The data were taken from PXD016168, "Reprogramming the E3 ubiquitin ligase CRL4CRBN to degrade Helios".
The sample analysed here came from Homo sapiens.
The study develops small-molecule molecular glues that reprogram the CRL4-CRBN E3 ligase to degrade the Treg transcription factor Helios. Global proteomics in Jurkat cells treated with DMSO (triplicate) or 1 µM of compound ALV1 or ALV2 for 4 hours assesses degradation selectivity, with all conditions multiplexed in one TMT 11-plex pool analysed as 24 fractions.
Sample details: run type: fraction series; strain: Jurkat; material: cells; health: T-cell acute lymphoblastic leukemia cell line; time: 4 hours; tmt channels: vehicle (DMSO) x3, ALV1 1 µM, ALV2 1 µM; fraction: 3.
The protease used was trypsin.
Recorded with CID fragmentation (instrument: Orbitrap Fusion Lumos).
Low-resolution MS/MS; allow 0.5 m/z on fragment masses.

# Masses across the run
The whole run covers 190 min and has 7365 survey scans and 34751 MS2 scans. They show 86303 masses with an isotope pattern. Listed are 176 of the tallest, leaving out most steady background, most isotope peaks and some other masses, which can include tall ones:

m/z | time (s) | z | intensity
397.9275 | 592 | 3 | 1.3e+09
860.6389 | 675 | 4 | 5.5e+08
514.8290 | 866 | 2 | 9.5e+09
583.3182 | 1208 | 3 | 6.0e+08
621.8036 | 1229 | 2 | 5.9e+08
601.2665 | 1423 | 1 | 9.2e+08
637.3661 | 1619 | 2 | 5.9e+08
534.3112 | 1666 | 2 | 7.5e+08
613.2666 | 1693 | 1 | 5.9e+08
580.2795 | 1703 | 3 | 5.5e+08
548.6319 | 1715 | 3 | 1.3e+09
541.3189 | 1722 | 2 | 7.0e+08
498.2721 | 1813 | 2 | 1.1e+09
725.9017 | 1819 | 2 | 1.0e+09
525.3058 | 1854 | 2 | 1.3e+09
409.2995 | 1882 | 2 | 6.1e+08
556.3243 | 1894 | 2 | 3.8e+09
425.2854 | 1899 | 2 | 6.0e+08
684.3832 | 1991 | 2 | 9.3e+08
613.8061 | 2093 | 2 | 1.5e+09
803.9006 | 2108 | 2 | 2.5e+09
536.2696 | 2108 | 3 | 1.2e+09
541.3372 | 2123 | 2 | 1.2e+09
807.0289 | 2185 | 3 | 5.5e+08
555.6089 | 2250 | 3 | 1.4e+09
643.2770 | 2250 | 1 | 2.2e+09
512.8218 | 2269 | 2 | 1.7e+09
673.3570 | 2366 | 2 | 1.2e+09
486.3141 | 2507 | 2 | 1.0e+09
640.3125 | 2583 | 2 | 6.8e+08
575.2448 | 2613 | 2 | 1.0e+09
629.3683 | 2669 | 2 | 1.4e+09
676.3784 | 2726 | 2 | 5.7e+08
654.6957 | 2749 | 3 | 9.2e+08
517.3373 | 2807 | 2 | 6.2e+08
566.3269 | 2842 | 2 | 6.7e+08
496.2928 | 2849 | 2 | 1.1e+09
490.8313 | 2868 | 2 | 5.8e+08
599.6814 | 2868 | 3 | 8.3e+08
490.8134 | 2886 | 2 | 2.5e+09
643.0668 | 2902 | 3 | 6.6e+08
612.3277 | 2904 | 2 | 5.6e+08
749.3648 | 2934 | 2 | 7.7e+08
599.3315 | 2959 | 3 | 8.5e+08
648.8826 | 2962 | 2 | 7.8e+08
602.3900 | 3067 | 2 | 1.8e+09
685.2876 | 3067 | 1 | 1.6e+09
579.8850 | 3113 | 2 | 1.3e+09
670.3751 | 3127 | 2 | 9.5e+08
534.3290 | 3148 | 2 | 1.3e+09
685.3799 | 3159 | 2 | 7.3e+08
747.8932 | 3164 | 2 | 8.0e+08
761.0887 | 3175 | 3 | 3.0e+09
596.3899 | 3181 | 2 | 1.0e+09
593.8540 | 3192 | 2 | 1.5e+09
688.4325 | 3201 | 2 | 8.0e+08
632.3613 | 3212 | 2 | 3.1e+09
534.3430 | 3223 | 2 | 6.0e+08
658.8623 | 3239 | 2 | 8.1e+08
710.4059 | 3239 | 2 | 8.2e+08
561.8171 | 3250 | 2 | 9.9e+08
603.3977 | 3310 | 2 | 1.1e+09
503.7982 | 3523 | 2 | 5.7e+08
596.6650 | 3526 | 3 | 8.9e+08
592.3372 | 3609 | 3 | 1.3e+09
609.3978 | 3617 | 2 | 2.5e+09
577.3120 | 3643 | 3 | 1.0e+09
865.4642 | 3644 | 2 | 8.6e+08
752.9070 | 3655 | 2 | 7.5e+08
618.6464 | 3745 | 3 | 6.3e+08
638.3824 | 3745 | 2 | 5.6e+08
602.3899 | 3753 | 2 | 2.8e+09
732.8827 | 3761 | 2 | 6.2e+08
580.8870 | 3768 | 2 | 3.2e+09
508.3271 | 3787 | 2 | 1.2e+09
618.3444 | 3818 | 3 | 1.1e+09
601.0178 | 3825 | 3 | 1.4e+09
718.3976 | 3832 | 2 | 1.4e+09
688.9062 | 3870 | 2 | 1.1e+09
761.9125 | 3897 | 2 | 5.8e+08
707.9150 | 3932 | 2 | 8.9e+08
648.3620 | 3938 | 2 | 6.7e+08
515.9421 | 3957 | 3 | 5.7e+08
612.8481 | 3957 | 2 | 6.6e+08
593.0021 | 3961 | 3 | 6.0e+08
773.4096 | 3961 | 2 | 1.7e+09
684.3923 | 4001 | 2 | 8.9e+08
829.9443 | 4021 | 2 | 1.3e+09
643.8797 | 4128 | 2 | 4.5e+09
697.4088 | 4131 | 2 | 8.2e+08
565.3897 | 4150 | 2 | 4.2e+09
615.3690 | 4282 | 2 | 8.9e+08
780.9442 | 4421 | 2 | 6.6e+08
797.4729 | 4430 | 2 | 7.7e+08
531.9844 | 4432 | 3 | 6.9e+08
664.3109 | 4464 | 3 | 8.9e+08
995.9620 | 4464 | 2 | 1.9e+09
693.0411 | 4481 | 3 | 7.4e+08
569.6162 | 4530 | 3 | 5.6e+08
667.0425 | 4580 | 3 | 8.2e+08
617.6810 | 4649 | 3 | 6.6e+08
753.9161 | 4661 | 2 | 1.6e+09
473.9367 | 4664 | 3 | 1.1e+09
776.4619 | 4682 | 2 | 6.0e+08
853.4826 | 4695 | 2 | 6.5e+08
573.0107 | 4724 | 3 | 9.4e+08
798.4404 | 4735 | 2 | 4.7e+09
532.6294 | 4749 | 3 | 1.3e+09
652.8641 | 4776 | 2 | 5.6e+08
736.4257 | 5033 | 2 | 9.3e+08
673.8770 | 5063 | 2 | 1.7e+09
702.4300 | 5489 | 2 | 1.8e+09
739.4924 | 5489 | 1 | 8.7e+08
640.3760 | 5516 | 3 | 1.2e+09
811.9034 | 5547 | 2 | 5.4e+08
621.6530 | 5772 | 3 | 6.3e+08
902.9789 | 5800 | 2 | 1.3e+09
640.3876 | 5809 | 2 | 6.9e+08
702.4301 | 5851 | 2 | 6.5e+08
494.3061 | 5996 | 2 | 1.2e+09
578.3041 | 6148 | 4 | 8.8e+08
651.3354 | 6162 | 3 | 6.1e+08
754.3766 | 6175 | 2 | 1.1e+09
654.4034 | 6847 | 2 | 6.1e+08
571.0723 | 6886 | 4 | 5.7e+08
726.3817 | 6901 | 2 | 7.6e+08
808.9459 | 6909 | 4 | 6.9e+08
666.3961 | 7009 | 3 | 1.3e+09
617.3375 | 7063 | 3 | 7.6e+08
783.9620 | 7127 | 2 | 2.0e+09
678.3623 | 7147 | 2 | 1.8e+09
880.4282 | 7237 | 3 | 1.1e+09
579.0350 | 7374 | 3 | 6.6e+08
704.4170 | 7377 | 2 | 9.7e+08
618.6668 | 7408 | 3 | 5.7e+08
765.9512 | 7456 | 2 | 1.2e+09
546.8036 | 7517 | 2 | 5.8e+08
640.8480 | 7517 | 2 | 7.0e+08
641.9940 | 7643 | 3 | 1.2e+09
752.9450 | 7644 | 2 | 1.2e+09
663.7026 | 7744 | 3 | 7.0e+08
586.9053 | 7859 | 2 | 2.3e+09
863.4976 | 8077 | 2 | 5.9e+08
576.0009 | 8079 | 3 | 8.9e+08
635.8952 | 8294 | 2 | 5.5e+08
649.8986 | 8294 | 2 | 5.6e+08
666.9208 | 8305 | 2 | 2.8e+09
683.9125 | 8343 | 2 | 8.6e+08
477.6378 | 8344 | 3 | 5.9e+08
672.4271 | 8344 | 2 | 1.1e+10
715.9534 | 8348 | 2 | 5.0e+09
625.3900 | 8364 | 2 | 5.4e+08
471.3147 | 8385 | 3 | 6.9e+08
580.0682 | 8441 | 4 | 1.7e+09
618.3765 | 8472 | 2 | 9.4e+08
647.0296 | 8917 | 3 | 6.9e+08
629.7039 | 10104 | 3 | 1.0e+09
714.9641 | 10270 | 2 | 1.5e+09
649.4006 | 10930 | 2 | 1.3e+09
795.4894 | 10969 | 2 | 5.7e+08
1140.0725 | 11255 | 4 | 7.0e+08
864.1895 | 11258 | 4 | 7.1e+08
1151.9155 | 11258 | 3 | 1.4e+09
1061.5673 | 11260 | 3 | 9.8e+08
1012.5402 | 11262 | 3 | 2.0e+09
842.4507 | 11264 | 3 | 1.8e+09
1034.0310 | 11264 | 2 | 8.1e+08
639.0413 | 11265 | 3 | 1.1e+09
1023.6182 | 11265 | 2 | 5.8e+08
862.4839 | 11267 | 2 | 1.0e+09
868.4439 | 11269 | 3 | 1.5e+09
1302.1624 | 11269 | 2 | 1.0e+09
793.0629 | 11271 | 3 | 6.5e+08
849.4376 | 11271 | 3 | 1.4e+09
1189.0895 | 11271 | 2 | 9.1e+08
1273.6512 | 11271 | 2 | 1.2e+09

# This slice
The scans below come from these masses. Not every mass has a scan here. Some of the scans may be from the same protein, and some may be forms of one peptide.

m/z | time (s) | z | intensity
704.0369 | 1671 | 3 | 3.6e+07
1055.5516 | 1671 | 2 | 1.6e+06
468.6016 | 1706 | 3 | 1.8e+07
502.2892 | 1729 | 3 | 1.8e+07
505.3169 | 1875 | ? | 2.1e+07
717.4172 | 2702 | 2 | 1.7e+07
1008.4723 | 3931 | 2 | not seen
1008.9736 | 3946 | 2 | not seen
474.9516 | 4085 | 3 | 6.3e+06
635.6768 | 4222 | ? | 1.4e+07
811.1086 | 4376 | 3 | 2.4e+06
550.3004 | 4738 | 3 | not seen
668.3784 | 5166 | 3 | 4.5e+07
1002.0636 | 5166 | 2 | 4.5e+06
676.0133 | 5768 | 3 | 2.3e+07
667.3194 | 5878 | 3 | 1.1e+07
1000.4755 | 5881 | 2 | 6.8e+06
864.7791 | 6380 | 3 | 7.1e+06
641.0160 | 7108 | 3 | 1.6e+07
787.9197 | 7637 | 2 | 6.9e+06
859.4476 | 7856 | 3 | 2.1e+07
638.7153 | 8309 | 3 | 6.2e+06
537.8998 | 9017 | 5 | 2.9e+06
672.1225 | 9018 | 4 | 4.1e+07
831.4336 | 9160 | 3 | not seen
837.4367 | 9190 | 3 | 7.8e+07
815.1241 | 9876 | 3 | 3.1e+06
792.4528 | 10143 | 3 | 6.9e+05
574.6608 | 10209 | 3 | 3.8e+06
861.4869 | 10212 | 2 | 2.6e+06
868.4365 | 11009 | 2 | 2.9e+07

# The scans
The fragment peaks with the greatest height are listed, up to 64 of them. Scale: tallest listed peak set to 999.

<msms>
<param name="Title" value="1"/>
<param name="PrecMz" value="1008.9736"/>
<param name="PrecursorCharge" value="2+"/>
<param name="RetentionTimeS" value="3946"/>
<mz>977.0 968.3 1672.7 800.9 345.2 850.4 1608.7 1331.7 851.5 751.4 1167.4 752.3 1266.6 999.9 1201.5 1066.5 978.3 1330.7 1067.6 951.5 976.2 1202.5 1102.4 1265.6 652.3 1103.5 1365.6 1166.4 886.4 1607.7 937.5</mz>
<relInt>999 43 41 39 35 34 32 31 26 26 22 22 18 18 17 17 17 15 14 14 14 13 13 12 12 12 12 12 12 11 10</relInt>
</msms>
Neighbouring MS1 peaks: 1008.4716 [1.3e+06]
Top candidate: [TMT6plex]-DC[Carbamidomethyl]FVVSEGANTM[Oxidation]DIGR at M+1
Conf.: 55%
Other candidates: [TMT6plex]-DC[Carbamidomethyl]FVVSEGAN[Deamidated]TM[Oxidation]DIGR - 30%
Either deamidation, or the instrument picked a heavier isotope.
What each peak is (first sequence):
b3	652.3
b4	751.4
b5	850.4
b7	1066.5
b7 13C	1067.6

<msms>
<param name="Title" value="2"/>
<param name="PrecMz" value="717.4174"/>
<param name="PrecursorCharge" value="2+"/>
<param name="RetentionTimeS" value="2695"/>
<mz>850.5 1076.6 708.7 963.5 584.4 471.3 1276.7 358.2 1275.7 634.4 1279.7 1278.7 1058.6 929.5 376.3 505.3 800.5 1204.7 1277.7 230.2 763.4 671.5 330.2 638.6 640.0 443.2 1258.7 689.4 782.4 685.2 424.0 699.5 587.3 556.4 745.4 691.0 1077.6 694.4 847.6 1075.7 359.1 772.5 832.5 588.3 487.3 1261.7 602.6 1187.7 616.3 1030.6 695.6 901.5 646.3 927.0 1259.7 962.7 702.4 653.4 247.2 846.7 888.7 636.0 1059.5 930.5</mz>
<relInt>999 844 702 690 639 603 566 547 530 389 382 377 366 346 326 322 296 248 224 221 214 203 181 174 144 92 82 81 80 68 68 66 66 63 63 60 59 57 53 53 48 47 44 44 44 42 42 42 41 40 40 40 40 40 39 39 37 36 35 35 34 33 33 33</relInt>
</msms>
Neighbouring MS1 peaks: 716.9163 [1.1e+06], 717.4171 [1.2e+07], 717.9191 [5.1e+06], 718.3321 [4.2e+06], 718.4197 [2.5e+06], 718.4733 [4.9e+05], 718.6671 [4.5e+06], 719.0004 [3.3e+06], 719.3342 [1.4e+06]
Top candidate: [TMT6plex]-QLLSEEEK[TMT6plex]
Conf.: 99%
Other candidates: none in contention
What each peak is:
y1	376.3
y2	505.3
y3	634.4
y4	763.4
y5	850.5
y6	963.5
y7	1076.6
b1	358.2
b2	471.3
b3	584.4
b4	671.5
b5	800.5
b6	929.5
b7	1058.6
y2-H2O	487.3
y3-H2O	616.3
y4-H2O	745.4
y5-H2O	832.5
b4-H2O	653.4
b5-H2O	782.4
a1	330.2
a2	443.2
a3	556.4
a5	772.5
a6	901.5
a7	1030.6
p-H2O++	708.7
b1 13C	359.1
b6 13C	930.5
y7 13C	1077.6

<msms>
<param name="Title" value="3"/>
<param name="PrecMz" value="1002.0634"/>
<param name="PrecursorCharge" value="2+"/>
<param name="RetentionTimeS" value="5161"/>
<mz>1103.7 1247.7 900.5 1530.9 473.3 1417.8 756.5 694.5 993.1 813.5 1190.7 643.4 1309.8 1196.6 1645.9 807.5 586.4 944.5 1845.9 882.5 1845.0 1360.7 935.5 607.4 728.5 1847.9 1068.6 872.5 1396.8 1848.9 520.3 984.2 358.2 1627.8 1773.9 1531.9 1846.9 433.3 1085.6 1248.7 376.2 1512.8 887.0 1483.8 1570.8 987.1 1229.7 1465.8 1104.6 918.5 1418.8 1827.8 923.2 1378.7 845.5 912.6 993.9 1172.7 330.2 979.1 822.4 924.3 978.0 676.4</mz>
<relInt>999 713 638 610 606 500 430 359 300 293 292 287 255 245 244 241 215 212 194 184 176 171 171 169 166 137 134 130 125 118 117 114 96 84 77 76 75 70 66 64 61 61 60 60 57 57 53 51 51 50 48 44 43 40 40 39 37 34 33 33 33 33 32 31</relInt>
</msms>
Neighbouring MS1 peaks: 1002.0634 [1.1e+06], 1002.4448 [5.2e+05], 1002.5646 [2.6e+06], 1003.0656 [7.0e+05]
Top candidate: [TMT6plex]-QDLGLGSPAQLSSSGK[TMT6plex]
Conf.: 99%
Other candidates: none in contention
What each peak is:
y1	376.2
y2	433.3
y3	520.3
y4	607.4
y5	694.5
y6	807.5
y7	935.5
y9	1103.7
y10	1190.7
y11	1247.7
y12	1360.7
y13	1417.8
y14	1530.9
y15	1645.9
b1	358.2
b2	473.3
b3	586.4
b4	643.4
b5	756.5
b6	813.5
b7	900.5
b9	1068.6
b10	1196.6
b11	1309.8
b12	1396.8
b13	1483.8
b14	1570.8
b15	1627.8
y5-H2O	676.4
y7-NH3	918.5
y9-H2O	1085.6
y10-H2O	1172.7
y11-H2O	1229.7
y14-H2O	1512.8
b7-H2O	882.5
b12-H2O	1378.7
b13-H2O	1465.8
a1	330.2
a5	728.5
a7	872.5
p-H2O++	993.1
y9 13C	1104.6
y11 13C	1248.7
y13 13C	1418.8
y14 13C	1531.9

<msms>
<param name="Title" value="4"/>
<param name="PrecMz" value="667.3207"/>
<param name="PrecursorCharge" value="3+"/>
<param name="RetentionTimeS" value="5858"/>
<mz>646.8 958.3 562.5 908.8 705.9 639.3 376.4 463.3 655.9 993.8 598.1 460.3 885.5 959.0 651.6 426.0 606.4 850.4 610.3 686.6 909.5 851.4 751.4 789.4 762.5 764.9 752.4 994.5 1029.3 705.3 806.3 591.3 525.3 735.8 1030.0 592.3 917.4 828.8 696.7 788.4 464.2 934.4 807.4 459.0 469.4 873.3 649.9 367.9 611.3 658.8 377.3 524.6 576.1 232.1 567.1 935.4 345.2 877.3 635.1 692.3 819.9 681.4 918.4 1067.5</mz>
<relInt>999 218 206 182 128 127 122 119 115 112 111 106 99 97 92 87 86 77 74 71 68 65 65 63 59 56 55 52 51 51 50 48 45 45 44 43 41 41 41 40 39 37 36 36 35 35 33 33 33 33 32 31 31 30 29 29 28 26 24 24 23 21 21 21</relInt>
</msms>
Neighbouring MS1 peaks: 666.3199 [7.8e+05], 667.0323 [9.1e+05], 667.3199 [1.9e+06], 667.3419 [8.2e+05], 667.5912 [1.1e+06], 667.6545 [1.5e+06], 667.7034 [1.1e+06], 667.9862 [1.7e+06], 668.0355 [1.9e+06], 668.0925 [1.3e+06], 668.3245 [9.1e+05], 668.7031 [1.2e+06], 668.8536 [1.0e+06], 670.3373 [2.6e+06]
Top candidate: [TMT6plex]-DC[Carbamidomethyl]FVVSEGANTMDIGR
Conf.: 90%
Other candidates: none in contention
What each peak is:
y2	232.1
y4	460.3
y5	591.3
y6	692.3
y7	806.3
y8	877.3
y9	934.4
b4	751.4
b4++	376.4
b5	850.4
b5++	426.0
b8++	562.5
b9++	598.1
y7-H2O	788.4

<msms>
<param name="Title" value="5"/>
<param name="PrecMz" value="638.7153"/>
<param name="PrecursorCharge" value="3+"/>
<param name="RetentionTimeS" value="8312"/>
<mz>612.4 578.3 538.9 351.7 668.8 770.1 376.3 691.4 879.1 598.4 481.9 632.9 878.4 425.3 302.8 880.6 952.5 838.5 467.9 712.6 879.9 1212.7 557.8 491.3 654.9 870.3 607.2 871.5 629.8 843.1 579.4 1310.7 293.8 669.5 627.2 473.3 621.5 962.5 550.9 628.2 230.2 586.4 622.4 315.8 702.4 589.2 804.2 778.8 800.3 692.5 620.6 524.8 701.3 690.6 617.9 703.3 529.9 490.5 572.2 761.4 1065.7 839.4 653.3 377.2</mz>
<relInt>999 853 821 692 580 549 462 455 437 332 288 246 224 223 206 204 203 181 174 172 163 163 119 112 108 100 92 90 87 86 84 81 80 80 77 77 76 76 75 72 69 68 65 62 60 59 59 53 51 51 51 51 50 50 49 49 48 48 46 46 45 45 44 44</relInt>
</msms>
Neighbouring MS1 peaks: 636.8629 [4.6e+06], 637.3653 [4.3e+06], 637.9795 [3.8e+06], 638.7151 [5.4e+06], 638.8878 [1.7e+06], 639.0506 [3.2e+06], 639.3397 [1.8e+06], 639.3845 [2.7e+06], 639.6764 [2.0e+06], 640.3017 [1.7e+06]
Top candidate: [TMT6plex]-K[TMT6plex]DFINFISDK[TMT6plex]
Conf.: 99%
Other candidates: none in contention
What each peak is:
y1	376.3
y2	491.3
y3	578.3
y4	691.4
y5	838.5
y6	952.5
y7	1065.7
y8	1212.7
y8++	607.2
b2	702.4
b2++	351.7
b3++	425.3
b4	962.5
b4++	481.9
b5++	538.9
b6++	612.4
b7++	668.8
b8++	712.6
b9++	770.1
y2-H2O	473.3
y6-H2O++	467.9
y9-NH3	1310.7
b5-H2O++	529.9
p-H2O+++	632.9
y1 13C	377.2
y3 13C	579.4
y4 13C	692.5
y5 13C	839.4

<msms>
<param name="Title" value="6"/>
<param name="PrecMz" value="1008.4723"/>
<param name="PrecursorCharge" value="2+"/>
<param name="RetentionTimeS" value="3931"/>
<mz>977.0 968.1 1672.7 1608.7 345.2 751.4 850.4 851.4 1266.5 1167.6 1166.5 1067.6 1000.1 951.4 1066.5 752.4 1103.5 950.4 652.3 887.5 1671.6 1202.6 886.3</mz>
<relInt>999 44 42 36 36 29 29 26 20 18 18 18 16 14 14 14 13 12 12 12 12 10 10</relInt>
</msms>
Top candidate: [TMT6plex]-DC[Carbamidomethyl]FVVSEGANTM[Oxidation]DIGR
Conf.: 90%
Other candidates: none in contention
What each peak is:
b3	652.3
b4	751.4
b5	850.4
b7	1066.5
b4 13C	752.4

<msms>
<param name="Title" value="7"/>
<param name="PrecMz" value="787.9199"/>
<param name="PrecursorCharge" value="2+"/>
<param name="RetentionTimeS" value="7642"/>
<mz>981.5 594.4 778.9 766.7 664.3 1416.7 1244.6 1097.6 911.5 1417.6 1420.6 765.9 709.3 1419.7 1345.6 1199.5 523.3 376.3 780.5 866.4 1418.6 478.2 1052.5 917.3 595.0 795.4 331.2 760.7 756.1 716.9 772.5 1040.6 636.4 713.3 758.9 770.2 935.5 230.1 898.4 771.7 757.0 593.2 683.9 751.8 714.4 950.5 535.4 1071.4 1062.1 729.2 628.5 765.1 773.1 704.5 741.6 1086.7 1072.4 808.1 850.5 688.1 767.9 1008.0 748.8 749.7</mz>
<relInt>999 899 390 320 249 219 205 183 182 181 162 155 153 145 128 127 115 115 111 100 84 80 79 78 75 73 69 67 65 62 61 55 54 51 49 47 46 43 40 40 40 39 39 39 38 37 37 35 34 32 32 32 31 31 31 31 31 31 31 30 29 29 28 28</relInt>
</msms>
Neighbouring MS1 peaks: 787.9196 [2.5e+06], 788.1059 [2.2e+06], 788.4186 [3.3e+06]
Top candidate: [TMT6plex]-TFGEMADAFK[TMT6plex]
Conf.: 99%
Other candidates: none in contention
What each peak is:
y1	376.3
y2	523.3
y3	594.4
y4	709.3
y5	780.5
y6	911.5
y7	1040.6
y8	1097.6
y9	1244.6
b1	331.2
b2	478.2
b3	535.4
b4	664.3
b5	795.4
b6	866.4
b7	981.5
b8	1052.5
b9	1199.5
a4	636.4
p-H2O++	778.9

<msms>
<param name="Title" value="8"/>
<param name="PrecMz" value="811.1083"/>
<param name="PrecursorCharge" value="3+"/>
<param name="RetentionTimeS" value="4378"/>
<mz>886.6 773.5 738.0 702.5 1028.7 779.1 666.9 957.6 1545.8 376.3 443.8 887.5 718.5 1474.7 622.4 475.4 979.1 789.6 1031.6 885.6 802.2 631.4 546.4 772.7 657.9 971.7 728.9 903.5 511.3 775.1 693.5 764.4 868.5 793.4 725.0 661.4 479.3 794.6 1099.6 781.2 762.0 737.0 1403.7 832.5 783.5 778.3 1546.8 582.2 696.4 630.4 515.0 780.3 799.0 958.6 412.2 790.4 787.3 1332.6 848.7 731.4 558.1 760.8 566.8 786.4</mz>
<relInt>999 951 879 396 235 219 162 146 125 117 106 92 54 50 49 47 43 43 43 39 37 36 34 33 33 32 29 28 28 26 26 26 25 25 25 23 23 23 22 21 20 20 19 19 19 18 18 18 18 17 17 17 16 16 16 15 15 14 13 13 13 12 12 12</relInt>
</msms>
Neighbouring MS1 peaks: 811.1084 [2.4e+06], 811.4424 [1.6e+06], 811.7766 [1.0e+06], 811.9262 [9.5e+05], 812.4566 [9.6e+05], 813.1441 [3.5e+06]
Top candidate: [TMT6plex]-DITATTAQTEAAAAPAGDAVK[TMT6plex]
Conf.: 99%
Other candidates: none in contention
What each peak is:
y1	376.3
y2	475.4
y3	546.4
y4	661.4
y5	718.5
y6	789.6
y7	886.6
y7++	443.8
y8	957.6
y8++	479.3
y9	1028.7
y10	1099.6
b4	630.4
b5	731.4
b6	832.5
b7	903.5
b8	1031.6
b10++	631.4
b11++	666.9
b12++	702.5
b13	1474.7
b13++	738.0
b14	1545.8
b14++	773.5
y7-H2O	868.5
b10-H2O++	622.4
b11-H2O++	657.9
b12-H2O++	693.5
b13-H2O++	728.9
b14-H2O++	764.4
y6 13C	790.4
y7 13C	887.5
y8 13C	958.6
b14 13C	1546.8

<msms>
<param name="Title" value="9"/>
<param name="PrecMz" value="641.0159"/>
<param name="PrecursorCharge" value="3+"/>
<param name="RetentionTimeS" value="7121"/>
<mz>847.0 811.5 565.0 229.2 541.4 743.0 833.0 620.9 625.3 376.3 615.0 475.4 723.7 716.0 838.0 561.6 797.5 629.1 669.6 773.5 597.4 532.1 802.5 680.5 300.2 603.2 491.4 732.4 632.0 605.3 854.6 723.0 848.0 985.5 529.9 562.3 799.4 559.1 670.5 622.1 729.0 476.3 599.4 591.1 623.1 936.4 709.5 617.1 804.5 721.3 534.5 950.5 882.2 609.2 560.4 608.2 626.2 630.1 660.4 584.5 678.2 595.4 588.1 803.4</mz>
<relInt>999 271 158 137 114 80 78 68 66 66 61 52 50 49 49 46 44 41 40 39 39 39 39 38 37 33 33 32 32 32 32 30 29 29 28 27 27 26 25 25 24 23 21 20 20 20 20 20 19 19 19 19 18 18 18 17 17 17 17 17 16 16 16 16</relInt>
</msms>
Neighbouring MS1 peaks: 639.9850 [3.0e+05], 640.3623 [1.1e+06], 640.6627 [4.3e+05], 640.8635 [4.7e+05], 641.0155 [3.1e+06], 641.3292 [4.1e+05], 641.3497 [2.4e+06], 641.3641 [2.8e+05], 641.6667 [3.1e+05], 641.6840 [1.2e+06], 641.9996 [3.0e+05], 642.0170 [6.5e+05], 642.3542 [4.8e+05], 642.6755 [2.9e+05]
Top candidate: [TMT6plex]-LQQAIAMHSQFHAPL
Conf.: 99%
Other candidates: none in contention
What each peak is:
y2	229.2
y3	300.2
y7	799.4
b3	599.4
b6	854.6
b7	985.5
b10++	669.6
b11++	743.0
b12++	811.5
b12+++	541.4
b13++	847.0
b13+++	565.0

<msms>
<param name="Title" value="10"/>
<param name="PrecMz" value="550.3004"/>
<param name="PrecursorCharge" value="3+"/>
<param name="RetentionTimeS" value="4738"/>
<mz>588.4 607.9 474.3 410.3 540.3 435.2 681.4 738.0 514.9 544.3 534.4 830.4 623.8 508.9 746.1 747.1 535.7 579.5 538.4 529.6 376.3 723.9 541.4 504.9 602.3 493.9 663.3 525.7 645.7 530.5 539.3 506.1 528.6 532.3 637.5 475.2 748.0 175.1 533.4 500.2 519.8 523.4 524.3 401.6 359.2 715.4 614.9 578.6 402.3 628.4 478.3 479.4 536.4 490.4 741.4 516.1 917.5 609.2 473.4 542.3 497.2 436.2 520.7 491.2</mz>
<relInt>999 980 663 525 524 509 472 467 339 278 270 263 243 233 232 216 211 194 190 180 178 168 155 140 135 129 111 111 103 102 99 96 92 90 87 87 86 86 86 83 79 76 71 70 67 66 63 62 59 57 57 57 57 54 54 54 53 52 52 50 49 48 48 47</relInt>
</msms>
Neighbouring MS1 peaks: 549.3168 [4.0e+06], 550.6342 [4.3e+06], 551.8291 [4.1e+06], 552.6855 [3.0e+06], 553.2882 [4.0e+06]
Top candidate: [TMT6plex]-EDQIDRLDFIR
Conf.: 99%
Other candidates: none in contention
What each peak is:
y1	175.1
y3	435.2
y5	663.3
y6++	410.3
y9++	588.4
y10++	645.7
b1	359.2
b2	474.3
b3	602.3
b4	715.4
b5	830.4
b6++	493.9
b8++	607.9
b9++	681.4
b10++	738.0
y4-H2O	532.3
y7-NH3	917.5
y9-H2O++	579.5
p-H2O+++	544.3
y3 13C	436.2
b2 13C	475.2

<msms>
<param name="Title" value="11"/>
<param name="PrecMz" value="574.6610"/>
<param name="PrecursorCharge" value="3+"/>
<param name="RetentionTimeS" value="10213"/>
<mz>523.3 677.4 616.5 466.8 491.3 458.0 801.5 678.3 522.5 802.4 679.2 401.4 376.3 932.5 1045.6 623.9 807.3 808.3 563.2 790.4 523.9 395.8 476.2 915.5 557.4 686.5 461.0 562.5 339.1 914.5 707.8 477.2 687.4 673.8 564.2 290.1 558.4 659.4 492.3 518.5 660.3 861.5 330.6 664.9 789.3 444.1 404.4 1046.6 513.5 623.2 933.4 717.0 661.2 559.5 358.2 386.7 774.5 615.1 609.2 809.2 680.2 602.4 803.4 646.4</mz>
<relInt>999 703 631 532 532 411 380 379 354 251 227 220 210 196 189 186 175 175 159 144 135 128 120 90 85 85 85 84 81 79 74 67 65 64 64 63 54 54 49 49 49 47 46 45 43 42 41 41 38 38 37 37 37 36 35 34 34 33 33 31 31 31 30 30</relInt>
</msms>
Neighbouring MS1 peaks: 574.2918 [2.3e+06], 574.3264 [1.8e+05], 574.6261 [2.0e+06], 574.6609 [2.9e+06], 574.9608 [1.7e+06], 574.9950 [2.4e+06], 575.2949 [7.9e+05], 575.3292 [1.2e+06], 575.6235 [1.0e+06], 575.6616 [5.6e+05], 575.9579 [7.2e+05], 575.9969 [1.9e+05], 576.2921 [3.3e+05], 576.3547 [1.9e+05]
Top candidate: [TMT6plex]-SSVINAMLWDK[TMT6plex]
Conf.: 98%
Other candidates: none in contention
What each peak is:
y1	376.3
y2	491.3
y3	677.4
y3++	339.1
y4	790.4
y4++	395.8
b2	404.4
b6	801.5
b6++	401.4
b7	932.5
b7++	466.8
b8	1045.6
b8++	523.3
b10++	673.8
y3-H2O	659.4
b7-H2O	914.5
b7-NH3	915.5
b7-H2O++	458.0
b9++ or b4	616.5
y2 13C	492.3
y3 13C	678.3
b6 13C	802.4
b7 13C	933.4
b8 13C	1046.6

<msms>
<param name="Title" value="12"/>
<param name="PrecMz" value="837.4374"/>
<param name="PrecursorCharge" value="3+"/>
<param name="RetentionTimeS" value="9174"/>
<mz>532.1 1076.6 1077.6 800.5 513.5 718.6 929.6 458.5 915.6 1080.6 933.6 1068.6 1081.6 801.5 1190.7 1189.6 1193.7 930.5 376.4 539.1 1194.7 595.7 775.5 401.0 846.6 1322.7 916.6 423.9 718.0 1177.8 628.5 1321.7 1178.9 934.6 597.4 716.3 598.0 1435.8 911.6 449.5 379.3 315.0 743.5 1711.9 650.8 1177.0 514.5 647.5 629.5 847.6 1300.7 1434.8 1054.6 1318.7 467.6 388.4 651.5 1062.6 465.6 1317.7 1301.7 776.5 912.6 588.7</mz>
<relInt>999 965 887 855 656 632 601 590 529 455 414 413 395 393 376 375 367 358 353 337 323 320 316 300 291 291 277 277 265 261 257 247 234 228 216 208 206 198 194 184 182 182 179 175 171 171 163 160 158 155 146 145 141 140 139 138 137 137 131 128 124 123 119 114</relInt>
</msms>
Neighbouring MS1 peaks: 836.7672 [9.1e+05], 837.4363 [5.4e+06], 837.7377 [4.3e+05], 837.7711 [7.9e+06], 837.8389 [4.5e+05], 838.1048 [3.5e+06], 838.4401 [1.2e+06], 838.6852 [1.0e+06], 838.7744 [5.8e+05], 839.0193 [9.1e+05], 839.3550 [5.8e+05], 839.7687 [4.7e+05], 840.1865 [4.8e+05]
Top candidate: [TMT6plex]-GTTGTQASFLQLFEGDDHK[TMT6plex]
Conf.: 99%
Other candidates: none in contention
What each peak is:
y1	376.4
y2	513.5
y3	628.5
y3++	315.0
y4	743.5
y5	800.5
y5++	401.0
y6	929.6
y6++	465.6
y7	1076.6
y7++	539.1
y8	1189.6
y9	1317.7
y10++	716.3
b2	388.4
b5	647.5
b6	775.5
b7	846.6
b7++	423.9
b8	933.6
b8++	467.6
b9	1080.6
b10	1193.7
b10++	597.4
b11	1321.7
b12	1434.8
b12++	718.0
y6-H2O	911.6
b8-H2O	915.6
b9-H2O++	532.1
b10-H2O++	588.7
y2 13C	514.5
b6 13C	776.5
y5 13C	801.5
b7 13C	847.6
y6 13C	930.5
b8 13C	934.6
b9 13C	1081.6
b10 13C	1194.7

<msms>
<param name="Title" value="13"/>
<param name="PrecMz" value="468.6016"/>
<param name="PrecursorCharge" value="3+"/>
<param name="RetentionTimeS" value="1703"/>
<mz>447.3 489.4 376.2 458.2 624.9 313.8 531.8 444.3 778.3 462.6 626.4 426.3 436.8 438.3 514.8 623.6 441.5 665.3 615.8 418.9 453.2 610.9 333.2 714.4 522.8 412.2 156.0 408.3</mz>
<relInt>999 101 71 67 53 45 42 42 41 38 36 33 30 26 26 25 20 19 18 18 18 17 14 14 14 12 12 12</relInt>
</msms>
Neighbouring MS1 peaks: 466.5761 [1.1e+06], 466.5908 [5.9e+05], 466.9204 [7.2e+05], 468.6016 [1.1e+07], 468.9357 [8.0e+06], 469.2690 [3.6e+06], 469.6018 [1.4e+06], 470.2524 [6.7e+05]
Top candidate: [TMT6plex]-M[Oxidation]C[Carbamidomethyl]QLHLK[TMT6plex]
Conf.: 99%
Other candidates: none in contention
What each peak is:
y1	376.2
y2	489.4
y3	626.4
y3++	313.8
b3	665.3
b4	778.3
b5++	458.2
p-H2O+++	462.6

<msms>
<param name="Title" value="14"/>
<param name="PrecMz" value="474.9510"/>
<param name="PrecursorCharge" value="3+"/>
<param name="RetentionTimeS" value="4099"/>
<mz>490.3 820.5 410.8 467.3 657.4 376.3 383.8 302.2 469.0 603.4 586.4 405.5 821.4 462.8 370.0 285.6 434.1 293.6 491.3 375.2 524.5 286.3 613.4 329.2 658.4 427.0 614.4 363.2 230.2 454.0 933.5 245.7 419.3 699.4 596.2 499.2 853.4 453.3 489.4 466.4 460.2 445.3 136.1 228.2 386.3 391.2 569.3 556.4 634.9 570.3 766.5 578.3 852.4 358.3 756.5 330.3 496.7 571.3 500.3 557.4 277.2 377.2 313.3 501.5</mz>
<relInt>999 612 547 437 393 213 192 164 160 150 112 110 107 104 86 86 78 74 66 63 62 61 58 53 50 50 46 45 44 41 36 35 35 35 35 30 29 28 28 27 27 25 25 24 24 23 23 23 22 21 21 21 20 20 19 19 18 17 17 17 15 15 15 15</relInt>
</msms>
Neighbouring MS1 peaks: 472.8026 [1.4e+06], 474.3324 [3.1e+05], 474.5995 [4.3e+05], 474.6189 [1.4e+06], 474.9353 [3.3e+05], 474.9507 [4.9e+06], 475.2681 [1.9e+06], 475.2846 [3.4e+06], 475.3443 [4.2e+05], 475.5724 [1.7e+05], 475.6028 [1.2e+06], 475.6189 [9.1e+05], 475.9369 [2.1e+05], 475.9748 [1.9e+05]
Top candidate: [TMT6plex]-NEIAYLNK[TMT6plex]
Conf.: 99%
Other candidates: none in contention
What each peak is:
y1	376.3
y2	490.3
y2++	245.7
y3	603.4
y3++	302.2
y4	766.5
y4++	383.8
y5++	419.3
b3	586.4
b4	657.4
b4++	329.2
b5	820.5
b5++	410.8
b6	933.5
b6++	467.3
y1-H2O	358.3
a2	445.3
p-H2O+++	469.0
imm Y	136.1
y1 13C	377.2
y2 13C	491.3
b4 13C	658.4
b5 13C	821.4

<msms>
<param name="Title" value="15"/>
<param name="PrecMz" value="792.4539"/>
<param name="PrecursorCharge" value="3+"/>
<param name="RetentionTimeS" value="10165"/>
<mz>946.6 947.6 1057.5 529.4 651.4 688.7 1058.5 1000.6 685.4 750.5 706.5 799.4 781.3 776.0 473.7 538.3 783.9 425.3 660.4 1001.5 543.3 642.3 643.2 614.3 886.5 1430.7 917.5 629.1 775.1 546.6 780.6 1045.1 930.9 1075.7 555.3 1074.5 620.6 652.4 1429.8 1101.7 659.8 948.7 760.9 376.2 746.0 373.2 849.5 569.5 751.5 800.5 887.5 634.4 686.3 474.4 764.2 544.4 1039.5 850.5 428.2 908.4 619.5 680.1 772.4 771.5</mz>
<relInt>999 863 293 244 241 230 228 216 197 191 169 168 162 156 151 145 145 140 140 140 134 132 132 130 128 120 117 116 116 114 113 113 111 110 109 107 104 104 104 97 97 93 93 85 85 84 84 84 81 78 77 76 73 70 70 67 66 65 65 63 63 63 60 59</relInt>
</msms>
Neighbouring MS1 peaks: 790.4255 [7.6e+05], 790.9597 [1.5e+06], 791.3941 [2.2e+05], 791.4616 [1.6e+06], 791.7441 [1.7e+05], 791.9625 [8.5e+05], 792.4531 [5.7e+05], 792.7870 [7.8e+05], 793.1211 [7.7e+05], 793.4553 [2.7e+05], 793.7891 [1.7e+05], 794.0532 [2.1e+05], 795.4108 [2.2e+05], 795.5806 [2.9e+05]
Top candidate: [TMT6plex]-VVDAANSNGPFQPVVLLHIR
Conf.: 99%
Other candidates: none in contention
What each peak is:
y3	425.3
y4	538.3
y5	651.4
y6	750.5
y7	849.5
y8	946.6
y9	1074.5
y11++	659.8
y12++	688.7
y17++	917.5
b2	428.2
b3	543.3
b4	614.3
b5	685.4
b6	799.4
b7	886.5
b8	1000.6
b9	1057.5
b12	1429.8
b13++	764.2
y5-NH3	634.4
b9-H2O	1039.5
b11-H2O++	642.3
b12-H2O++	706.5
a6	771.5
y5 13C	652.4
b5 13C	686.3
y6 13C	751.5
b6 13C	800.5
b7 13C	887.5
b8 13C	1001.5
b9 13C	1058.5

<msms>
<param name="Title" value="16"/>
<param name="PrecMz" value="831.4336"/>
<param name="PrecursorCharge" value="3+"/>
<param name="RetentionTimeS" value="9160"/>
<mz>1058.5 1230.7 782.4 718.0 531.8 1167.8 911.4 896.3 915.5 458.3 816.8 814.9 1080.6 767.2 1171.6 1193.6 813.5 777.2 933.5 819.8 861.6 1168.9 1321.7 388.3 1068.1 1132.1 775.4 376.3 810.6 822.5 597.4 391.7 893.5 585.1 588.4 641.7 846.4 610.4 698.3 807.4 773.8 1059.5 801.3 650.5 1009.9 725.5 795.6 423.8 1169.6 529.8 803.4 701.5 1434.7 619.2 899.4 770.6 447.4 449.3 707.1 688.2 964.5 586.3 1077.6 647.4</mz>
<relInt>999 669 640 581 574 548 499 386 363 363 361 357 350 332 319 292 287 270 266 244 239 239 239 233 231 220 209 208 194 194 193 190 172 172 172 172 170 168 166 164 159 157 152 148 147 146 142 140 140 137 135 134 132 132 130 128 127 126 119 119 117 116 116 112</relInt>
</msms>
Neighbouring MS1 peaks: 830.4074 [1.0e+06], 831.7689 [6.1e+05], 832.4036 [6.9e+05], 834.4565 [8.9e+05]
Compared with scan 12, this peptide measures about 18.01 Da lighter. Recurring here: scan 12's b8, b9, b10, b10++, b11, b12, b12++ and y1. Shifted by that mass: scan 12's y3 to 610.4, y4 to 725.5, y5 to 782.4, y6 to 911.4, y7 to 1058.5.
Top candidate: [TMT6plex]-GTTGTQASFLQLFEGDD[Dehydrated]HK[TMT6plex]
Conf.: 75%
Other candidates: [TMT6plex]-GTTGTQASFLQLFEGD[Dehydrated]DHK[TMT6plex] - 15%
Localization is not certain.
What each peak is (first sequence):
y1	376.3
y3	610.4
y4	725.5
y5	782.4
y6	911.4
y7	1058.5
y7++	529.8
y8	1171.6
y9++	650.5
y10++	707.1
b2	388.3
b5	647.4
b6	775.4
b7	846.4
b8	933.5
b9	1080.6
b10	1193.6
b10++	597.4
b11	1321.7
b12	1434.7
b12++	718.0
y6-H2O	893.5
b8-H2O	915.5
b9-H2O++	531.8
b10-H2O++	588.4
y7 13C	1059.5

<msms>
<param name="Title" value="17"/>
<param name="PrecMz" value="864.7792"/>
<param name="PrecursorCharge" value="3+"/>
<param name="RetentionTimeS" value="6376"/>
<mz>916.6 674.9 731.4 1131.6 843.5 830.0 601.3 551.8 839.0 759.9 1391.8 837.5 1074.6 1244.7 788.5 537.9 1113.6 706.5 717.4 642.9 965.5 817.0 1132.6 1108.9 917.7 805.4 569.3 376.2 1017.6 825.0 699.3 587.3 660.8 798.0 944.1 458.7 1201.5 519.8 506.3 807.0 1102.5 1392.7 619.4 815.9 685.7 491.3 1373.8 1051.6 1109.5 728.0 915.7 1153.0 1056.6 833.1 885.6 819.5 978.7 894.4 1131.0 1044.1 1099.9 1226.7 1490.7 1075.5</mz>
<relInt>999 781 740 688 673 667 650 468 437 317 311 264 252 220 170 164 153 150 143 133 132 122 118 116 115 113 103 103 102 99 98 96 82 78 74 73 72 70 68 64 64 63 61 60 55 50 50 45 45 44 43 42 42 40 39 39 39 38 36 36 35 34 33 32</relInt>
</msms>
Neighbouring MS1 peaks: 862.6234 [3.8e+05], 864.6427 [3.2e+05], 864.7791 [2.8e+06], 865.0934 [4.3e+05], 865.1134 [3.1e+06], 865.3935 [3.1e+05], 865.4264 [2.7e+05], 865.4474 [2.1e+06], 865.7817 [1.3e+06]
Top candidate: [TMT6plex]-M[Oxidation]EGLEC[Carbamidomethyl]HVFIGGTPLSQDK[TMT6plex]
Conf.: 99%
Other candidates: none in contention
What each peak is:
y1	376.2
y2	491.3
y3	619.4
y4	706.5
y5	819.5
y6	916.6
y7	1017.6
y8	1074.6
y8++	537.9
y9	1131.6
y10	1244.7
y11	1391.8
y14++	894.4
y17++	1044.1
b2	506.3
b5	805.4
b6	965.5
b7	1102.5
b7++	551.8
b8	1201.5
b9++	674.9
b10++	731.4
b11++	759.9
b12++	788.5
b13++	839.0
b15++	944.1
b17++	1051.6
y8-H2O	1056.6
y9-H2O	1113.6
y11-H2O	1373.8
y14-H2O++	885.6
b13-H2O++	830.0
b16-H2O++	978.7
b8++ or y3-H2O	601.3
y18++ or b18++	1108.9
y6 13C	917.7
y8 13C	1075.5
y9 13C	1132.6
y11 13C	1392.7

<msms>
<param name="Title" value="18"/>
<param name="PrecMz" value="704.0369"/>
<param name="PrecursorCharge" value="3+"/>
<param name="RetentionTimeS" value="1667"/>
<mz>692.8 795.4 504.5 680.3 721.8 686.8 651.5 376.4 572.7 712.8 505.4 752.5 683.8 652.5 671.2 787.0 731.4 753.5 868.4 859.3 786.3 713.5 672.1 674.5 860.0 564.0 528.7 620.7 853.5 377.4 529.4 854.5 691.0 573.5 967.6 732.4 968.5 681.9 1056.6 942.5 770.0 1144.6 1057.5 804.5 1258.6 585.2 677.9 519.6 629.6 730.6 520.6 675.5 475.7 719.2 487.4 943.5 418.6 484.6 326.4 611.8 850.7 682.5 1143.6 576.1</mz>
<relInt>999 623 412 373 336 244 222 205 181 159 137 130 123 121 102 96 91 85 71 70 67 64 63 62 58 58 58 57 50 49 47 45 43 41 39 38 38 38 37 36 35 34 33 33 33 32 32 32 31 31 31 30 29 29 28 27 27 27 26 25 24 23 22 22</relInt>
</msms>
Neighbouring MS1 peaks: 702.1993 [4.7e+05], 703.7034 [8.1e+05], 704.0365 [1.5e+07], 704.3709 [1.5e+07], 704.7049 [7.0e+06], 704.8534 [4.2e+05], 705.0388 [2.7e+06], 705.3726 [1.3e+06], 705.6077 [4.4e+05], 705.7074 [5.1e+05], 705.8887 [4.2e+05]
Top candidate: [TMT6plex]-AGTNTGPNNSNTTFQK[TMT6plex]
Conf.: 99%
Other candidates: none in contention
What each peak is:
y1	376.4
y2	504.5
y3	651.5
y4	752.5
y5	853.5
y6	967.6
y11++	719.2
b5	674.5
b6	731.4
b8	942.5
b9	1056.6
b10	1143.6
b10++	572.7
b13++	730.6
y2-NH3	487.4
y1 13C	377.4
y2 13C	505.4
y3 13C	652.5
b5 13C	675.5
b6 13C	732.4
b8 13C	943.5

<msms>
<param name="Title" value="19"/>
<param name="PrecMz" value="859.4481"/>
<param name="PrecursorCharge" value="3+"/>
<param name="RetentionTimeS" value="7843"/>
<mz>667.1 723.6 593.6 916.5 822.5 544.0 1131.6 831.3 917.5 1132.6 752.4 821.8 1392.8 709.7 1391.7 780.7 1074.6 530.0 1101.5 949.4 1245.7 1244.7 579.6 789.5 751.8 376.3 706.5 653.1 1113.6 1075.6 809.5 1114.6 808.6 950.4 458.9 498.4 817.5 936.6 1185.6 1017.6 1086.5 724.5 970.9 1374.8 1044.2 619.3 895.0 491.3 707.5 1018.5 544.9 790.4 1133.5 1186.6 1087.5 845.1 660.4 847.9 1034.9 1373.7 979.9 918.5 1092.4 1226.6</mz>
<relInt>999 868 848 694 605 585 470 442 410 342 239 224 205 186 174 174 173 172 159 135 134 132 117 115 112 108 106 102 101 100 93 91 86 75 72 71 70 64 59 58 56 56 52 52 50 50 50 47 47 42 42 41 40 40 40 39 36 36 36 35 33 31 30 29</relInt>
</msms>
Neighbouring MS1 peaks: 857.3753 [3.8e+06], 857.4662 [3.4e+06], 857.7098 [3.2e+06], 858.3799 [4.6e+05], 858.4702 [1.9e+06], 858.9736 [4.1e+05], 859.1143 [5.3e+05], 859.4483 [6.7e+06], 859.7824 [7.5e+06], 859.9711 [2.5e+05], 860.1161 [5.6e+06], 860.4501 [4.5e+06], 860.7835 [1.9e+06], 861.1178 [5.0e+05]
Against scan 17, the neutral mass is about 15.99 Da lighter. Recurring here: scan 17's y4, y6, y7, y8, y9, y10, y11 and y17++. Shifted by that mass, divided by the ion's charge: scan 17's b5 to 789.5, b6 to 949.4, b7 to 1086.5, b8 to 1185.6, b9++ to 667.1.
Top candidate: [TMT6plex]-MEGLEC[Carbamidomethyl]HVFIGGTPLSQDK[TMT6plex]
Conf.: 99%
Other candidates: none in contention
What each peak is:
y1	376.3
y2	491.3
y3	619.3
y4	706.5
y6	916.5
y6++	458.9
y7	1017.6
y8	1074.6
y9	1131.6
y10	1244.7
y11	1391.7
y17++	1044.2
b4	660.4
b5	789.5
b6	949.4
b7	1086.5
b8	1185.6
b8++	593.6
b9++	667.1
b10++	723.6
b11++	751.8
b12++	780.7
b13++	831.3
b18++	1101.5
y9-H2O	1113.6
y11-NH3	1374.8
b13-H2O++	821.8
y4 13C	707.5
b5 13C	790.4
y6 13C	917.5
b6 13C	950.4
y7 13C	1018.5
y8 13C	1075.6
b7 13C	1087.5
y9 13C	1132.6
b8 13C	1186.6

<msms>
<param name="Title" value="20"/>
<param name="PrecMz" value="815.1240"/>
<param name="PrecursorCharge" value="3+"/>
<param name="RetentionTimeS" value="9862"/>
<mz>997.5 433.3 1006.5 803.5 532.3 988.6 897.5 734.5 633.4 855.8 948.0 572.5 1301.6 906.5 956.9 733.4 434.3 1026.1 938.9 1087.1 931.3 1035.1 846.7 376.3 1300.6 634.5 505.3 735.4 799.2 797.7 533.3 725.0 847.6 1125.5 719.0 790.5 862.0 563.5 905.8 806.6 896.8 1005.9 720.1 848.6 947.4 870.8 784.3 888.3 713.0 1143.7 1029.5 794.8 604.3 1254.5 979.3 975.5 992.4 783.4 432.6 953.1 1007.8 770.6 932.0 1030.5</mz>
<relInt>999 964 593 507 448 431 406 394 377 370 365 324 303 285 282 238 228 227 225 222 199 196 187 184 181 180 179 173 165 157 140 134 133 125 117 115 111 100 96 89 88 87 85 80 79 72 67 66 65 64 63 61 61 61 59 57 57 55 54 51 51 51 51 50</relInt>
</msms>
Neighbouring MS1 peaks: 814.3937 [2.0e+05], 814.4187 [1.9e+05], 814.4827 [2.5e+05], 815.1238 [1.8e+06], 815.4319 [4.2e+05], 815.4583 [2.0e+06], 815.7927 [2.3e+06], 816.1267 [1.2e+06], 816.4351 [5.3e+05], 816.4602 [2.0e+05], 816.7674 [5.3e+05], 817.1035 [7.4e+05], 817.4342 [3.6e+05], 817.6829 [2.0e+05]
Top candidate: ASLPTLGFTHFQPAQLTTVGK[TMT6plex]
Conf.: 99%
Other candidates: none in contention
What each peak is:
y1	376.3
y2	433.3
y3	532.3
y4	633.4
y5	734.5
y6	847.6
y7	975.5
y9	1143.7
y9++	572.5
y15++	931.3
y18++	1087.1
y18+++	725.0
b9	888.3
b12	1300.6
b15++	799.2
b16++	855.8
b17++	906.5
b18++	956.9
b19++	1006.5
b16-H2O++	846.7
b17-H2O++ or b17-NH3++	897.5
b18-H2O++ or b18-NH3++	948.0
y2 13C	434.3
y3 13C	533.3
y4 13C	634.5
y5 13C	735.4
y6 13C	848.6

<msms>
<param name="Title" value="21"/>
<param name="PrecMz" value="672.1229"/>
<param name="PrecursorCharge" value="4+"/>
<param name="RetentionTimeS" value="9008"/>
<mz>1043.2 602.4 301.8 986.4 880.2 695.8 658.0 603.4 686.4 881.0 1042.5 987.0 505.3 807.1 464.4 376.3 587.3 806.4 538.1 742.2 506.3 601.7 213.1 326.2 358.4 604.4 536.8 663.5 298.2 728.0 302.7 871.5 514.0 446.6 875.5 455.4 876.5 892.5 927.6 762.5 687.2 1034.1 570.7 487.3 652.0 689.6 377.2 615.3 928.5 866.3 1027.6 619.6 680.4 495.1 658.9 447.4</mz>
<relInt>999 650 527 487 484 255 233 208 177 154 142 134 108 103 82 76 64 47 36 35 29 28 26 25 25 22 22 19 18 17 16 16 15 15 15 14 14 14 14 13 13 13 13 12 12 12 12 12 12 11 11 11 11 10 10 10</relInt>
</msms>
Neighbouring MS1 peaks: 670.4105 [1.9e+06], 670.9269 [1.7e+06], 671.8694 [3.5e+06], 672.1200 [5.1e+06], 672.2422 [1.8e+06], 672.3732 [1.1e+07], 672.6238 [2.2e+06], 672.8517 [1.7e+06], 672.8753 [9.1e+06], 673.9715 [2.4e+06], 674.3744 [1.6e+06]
Top candidate: [TMT6plex]-LHAIIDPNHEIEFPDIPEK[TMT6plex]
Conf.: 99%
Other candidates: none in contention
What each peak is:
y1	376.3
y2	505.3
y3	602.4
y3++	301.8
y6++	464.4
b11++	742.2
b12++	806.4
b13++	880.2
b13+++	587.3
b15++	986.4
b15+++	658.0
b16++	1042.5
b16+++	695.8
y1 13C	377.2
y2 13C	506.3
y3 13C	603.4

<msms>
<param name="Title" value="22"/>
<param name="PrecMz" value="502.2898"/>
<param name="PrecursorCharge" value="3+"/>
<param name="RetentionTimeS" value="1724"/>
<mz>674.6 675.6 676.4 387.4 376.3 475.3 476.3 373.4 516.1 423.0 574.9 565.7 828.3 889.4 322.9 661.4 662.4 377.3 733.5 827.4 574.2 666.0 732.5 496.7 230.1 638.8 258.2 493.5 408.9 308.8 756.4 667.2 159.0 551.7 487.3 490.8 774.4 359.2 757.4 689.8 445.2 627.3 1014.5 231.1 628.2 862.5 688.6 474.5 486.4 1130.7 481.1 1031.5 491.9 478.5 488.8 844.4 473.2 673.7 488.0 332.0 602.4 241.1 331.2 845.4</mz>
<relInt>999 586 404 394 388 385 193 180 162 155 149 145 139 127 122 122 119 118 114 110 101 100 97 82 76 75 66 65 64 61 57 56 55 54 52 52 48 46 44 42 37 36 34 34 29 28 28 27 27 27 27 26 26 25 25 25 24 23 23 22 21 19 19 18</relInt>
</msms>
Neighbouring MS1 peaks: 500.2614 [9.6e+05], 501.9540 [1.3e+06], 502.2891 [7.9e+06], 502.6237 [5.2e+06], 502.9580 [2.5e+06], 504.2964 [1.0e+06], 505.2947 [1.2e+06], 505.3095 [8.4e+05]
Top candidate: [TMT6plex]-EREEAWVK[TMT6plex]
Conf.: 99%
Other candidates: none in contention
What each peak is:
y1	376.3
y2	475.3
y3	661.4
y4	732.5
y7++	574.2
b2++	258.2
b3++	322.9
b4++	387.4
b5	844.4
b6++	516.1
b7++	565.7
b3-NH3	627.3
b5-NH3	827.4
a1	331.2
p-H2O+++	496.7
imm W	159.0
y1 13C	377.3

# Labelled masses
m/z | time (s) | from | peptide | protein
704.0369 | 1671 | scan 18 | [TMT6plex]-AGTNTGPNNSNTTFQK[TMT6plex] | BCLAF1
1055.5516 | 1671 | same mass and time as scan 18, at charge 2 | [TMT6plex]-AGTNTGPNNSNTTFQK[TMT6plex] | BCLAF1
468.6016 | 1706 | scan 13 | [TMT6plex]-M[Oxidation]C[Carbamidomethyl]QLHLK[TMT6plex] | TCF12
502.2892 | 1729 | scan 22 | [TMT6plex]-EREEAWVK[TMT6plex] | PPP2R5C
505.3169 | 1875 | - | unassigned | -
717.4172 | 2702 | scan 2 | [TMT6plex]-QLLSEEEK[TMT6plex] | TTK
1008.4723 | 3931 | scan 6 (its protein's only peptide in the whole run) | [TMT6plex]-DC[Carbamidomethyl]FVVSEGANTM[Oxidation]DIGR | HACL1 (rests on one peptide)
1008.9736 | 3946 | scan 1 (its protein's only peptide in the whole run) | [TMT6plex]-DC[Carbamidomethyl]FVVSEGANTM[Oxidation]DIGR at M+1 (uncertain) | HACL1 (rests on one peptide)
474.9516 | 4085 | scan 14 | [TMT6plex]-NEIAYLNK[TMT6plex] | TTK
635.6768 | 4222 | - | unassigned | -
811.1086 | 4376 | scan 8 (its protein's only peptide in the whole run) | [TMT6plex]-DITATTAQTEAAAAPAGDAVK[TMT6plex] | HELZ2 (rests on one peptide)
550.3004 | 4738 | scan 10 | [TMT6plex]-EDQIDRLDFIR | MFN1
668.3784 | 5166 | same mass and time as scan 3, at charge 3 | [TMT6plex]-QDLGLGSPAQLSSSGK[TMT6plex] | TCF12
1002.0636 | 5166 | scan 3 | [TMT6plex]-QDLGLGSPAQLSSSGK[TMT6plex] | TCF12
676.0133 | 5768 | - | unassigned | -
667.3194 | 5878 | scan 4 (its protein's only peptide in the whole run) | [TMT6plex]-DC[Carbamidomethyl]FVVSEGANTMDIGR | HACL1 (rests on one peptide)
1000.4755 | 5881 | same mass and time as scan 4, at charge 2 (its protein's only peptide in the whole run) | [TMT6plex]-DC[Carbamidomethyl]FVVSEGANTMDIGR | HACL1 (rests on one peptide)
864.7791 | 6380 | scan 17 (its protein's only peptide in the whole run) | [TMT6plex]-M[Oxidation]EGLEC[Carbamidomethyl]HVFIGGTPLSQDK[TMT6plex] | DDX20 (rests on one peptide)
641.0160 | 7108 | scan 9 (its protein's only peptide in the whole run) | [TMT6plex]-LQQAIAMHSQFHAPL | VPS37A (rests on one peptide)
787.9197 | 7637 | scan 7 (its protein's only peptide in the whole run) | [TMT6plex]-TFGEMADAFK[TMT6plex] | KDM5B (rests on one peptide)
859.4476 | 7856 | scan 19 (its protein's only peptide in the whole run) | [TMT6plex]-MEGLEC[Carbamidomethyl]HVFIGGTPLSQDK[TMT6plex] | DDX20 (rests on one peptide)
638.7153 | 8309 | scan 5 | [TMT6plex]-K[TMT6plex]DFINFISDK[TMT6plex] | TMX1
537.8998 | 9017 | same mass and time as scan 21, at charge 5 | [TMT6plex]-LHAIIDPNHEIEFPDIPEK[TMT6plex] | TTK
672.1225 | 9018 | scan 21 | [TMT6plex]-LHAIIDPNHEIEFPDIPEK[TMT6plex] | TTK
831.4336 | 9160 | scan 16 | [TMT6plex]-GTTGTQASFLQLFEGDD[Dehydrated]HK[TMT6plex] (site uncertain) | ADSL
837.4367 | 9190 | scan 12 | [TMT6plex]-GTTGTQASFLQLFEGDDHK[TMT6plex] | ADSL
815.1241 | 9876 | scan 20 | ASLPTLGFTHFQPAQLTTVGK[TMT6plex] | ADSL
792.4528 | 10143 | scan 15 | [TMT6plex]-VVDAANSNGPFQPVVLLHIR | PPP2R5C
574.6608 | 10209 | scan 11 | [TMT6plex]-SSVINAMLWDK[TMT6plex] | MFN1
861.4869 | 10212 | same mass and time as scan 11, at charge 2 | [TMT6plex]-SSVINAMLWDK[TMT6plex] | MFN1
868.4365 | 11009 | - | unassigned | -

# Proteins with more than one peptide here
- Scans 2, 14 and 21: 3 peptides of Dual specificity protein kinase TTK (TTK, P33981). These scans cover residues 193-200, 570-577 and 744-762 of its 857 residues.
- Scans 3 and 13: 2 peptides of Transcription factor 12 (TCF12, Q99081). These scans cover residues 136-151 and 603-609 of its 682 residues.
- Scans 10 and 11: 2 peptides of Mitofusin-1 (MFN1, Q8IWA4). These scans cover residues 89-99 and 374-384 of its 741 residues.
- Scans 12, 16 and 20: 2 peptides of Adenylosuccinate lyase (ADSL, P30566). These scans cover residues 150-170 and 200-218 of its 484 residues.
- Scans 15 and 22: 2 peptides of Serine/threonine-protein phosphatase 2A 56 kDa regulatory subunit gamma isoform (PPP2R5C, Q13362). These scans cover residues 12-31 and 425-432 of its 524 residues.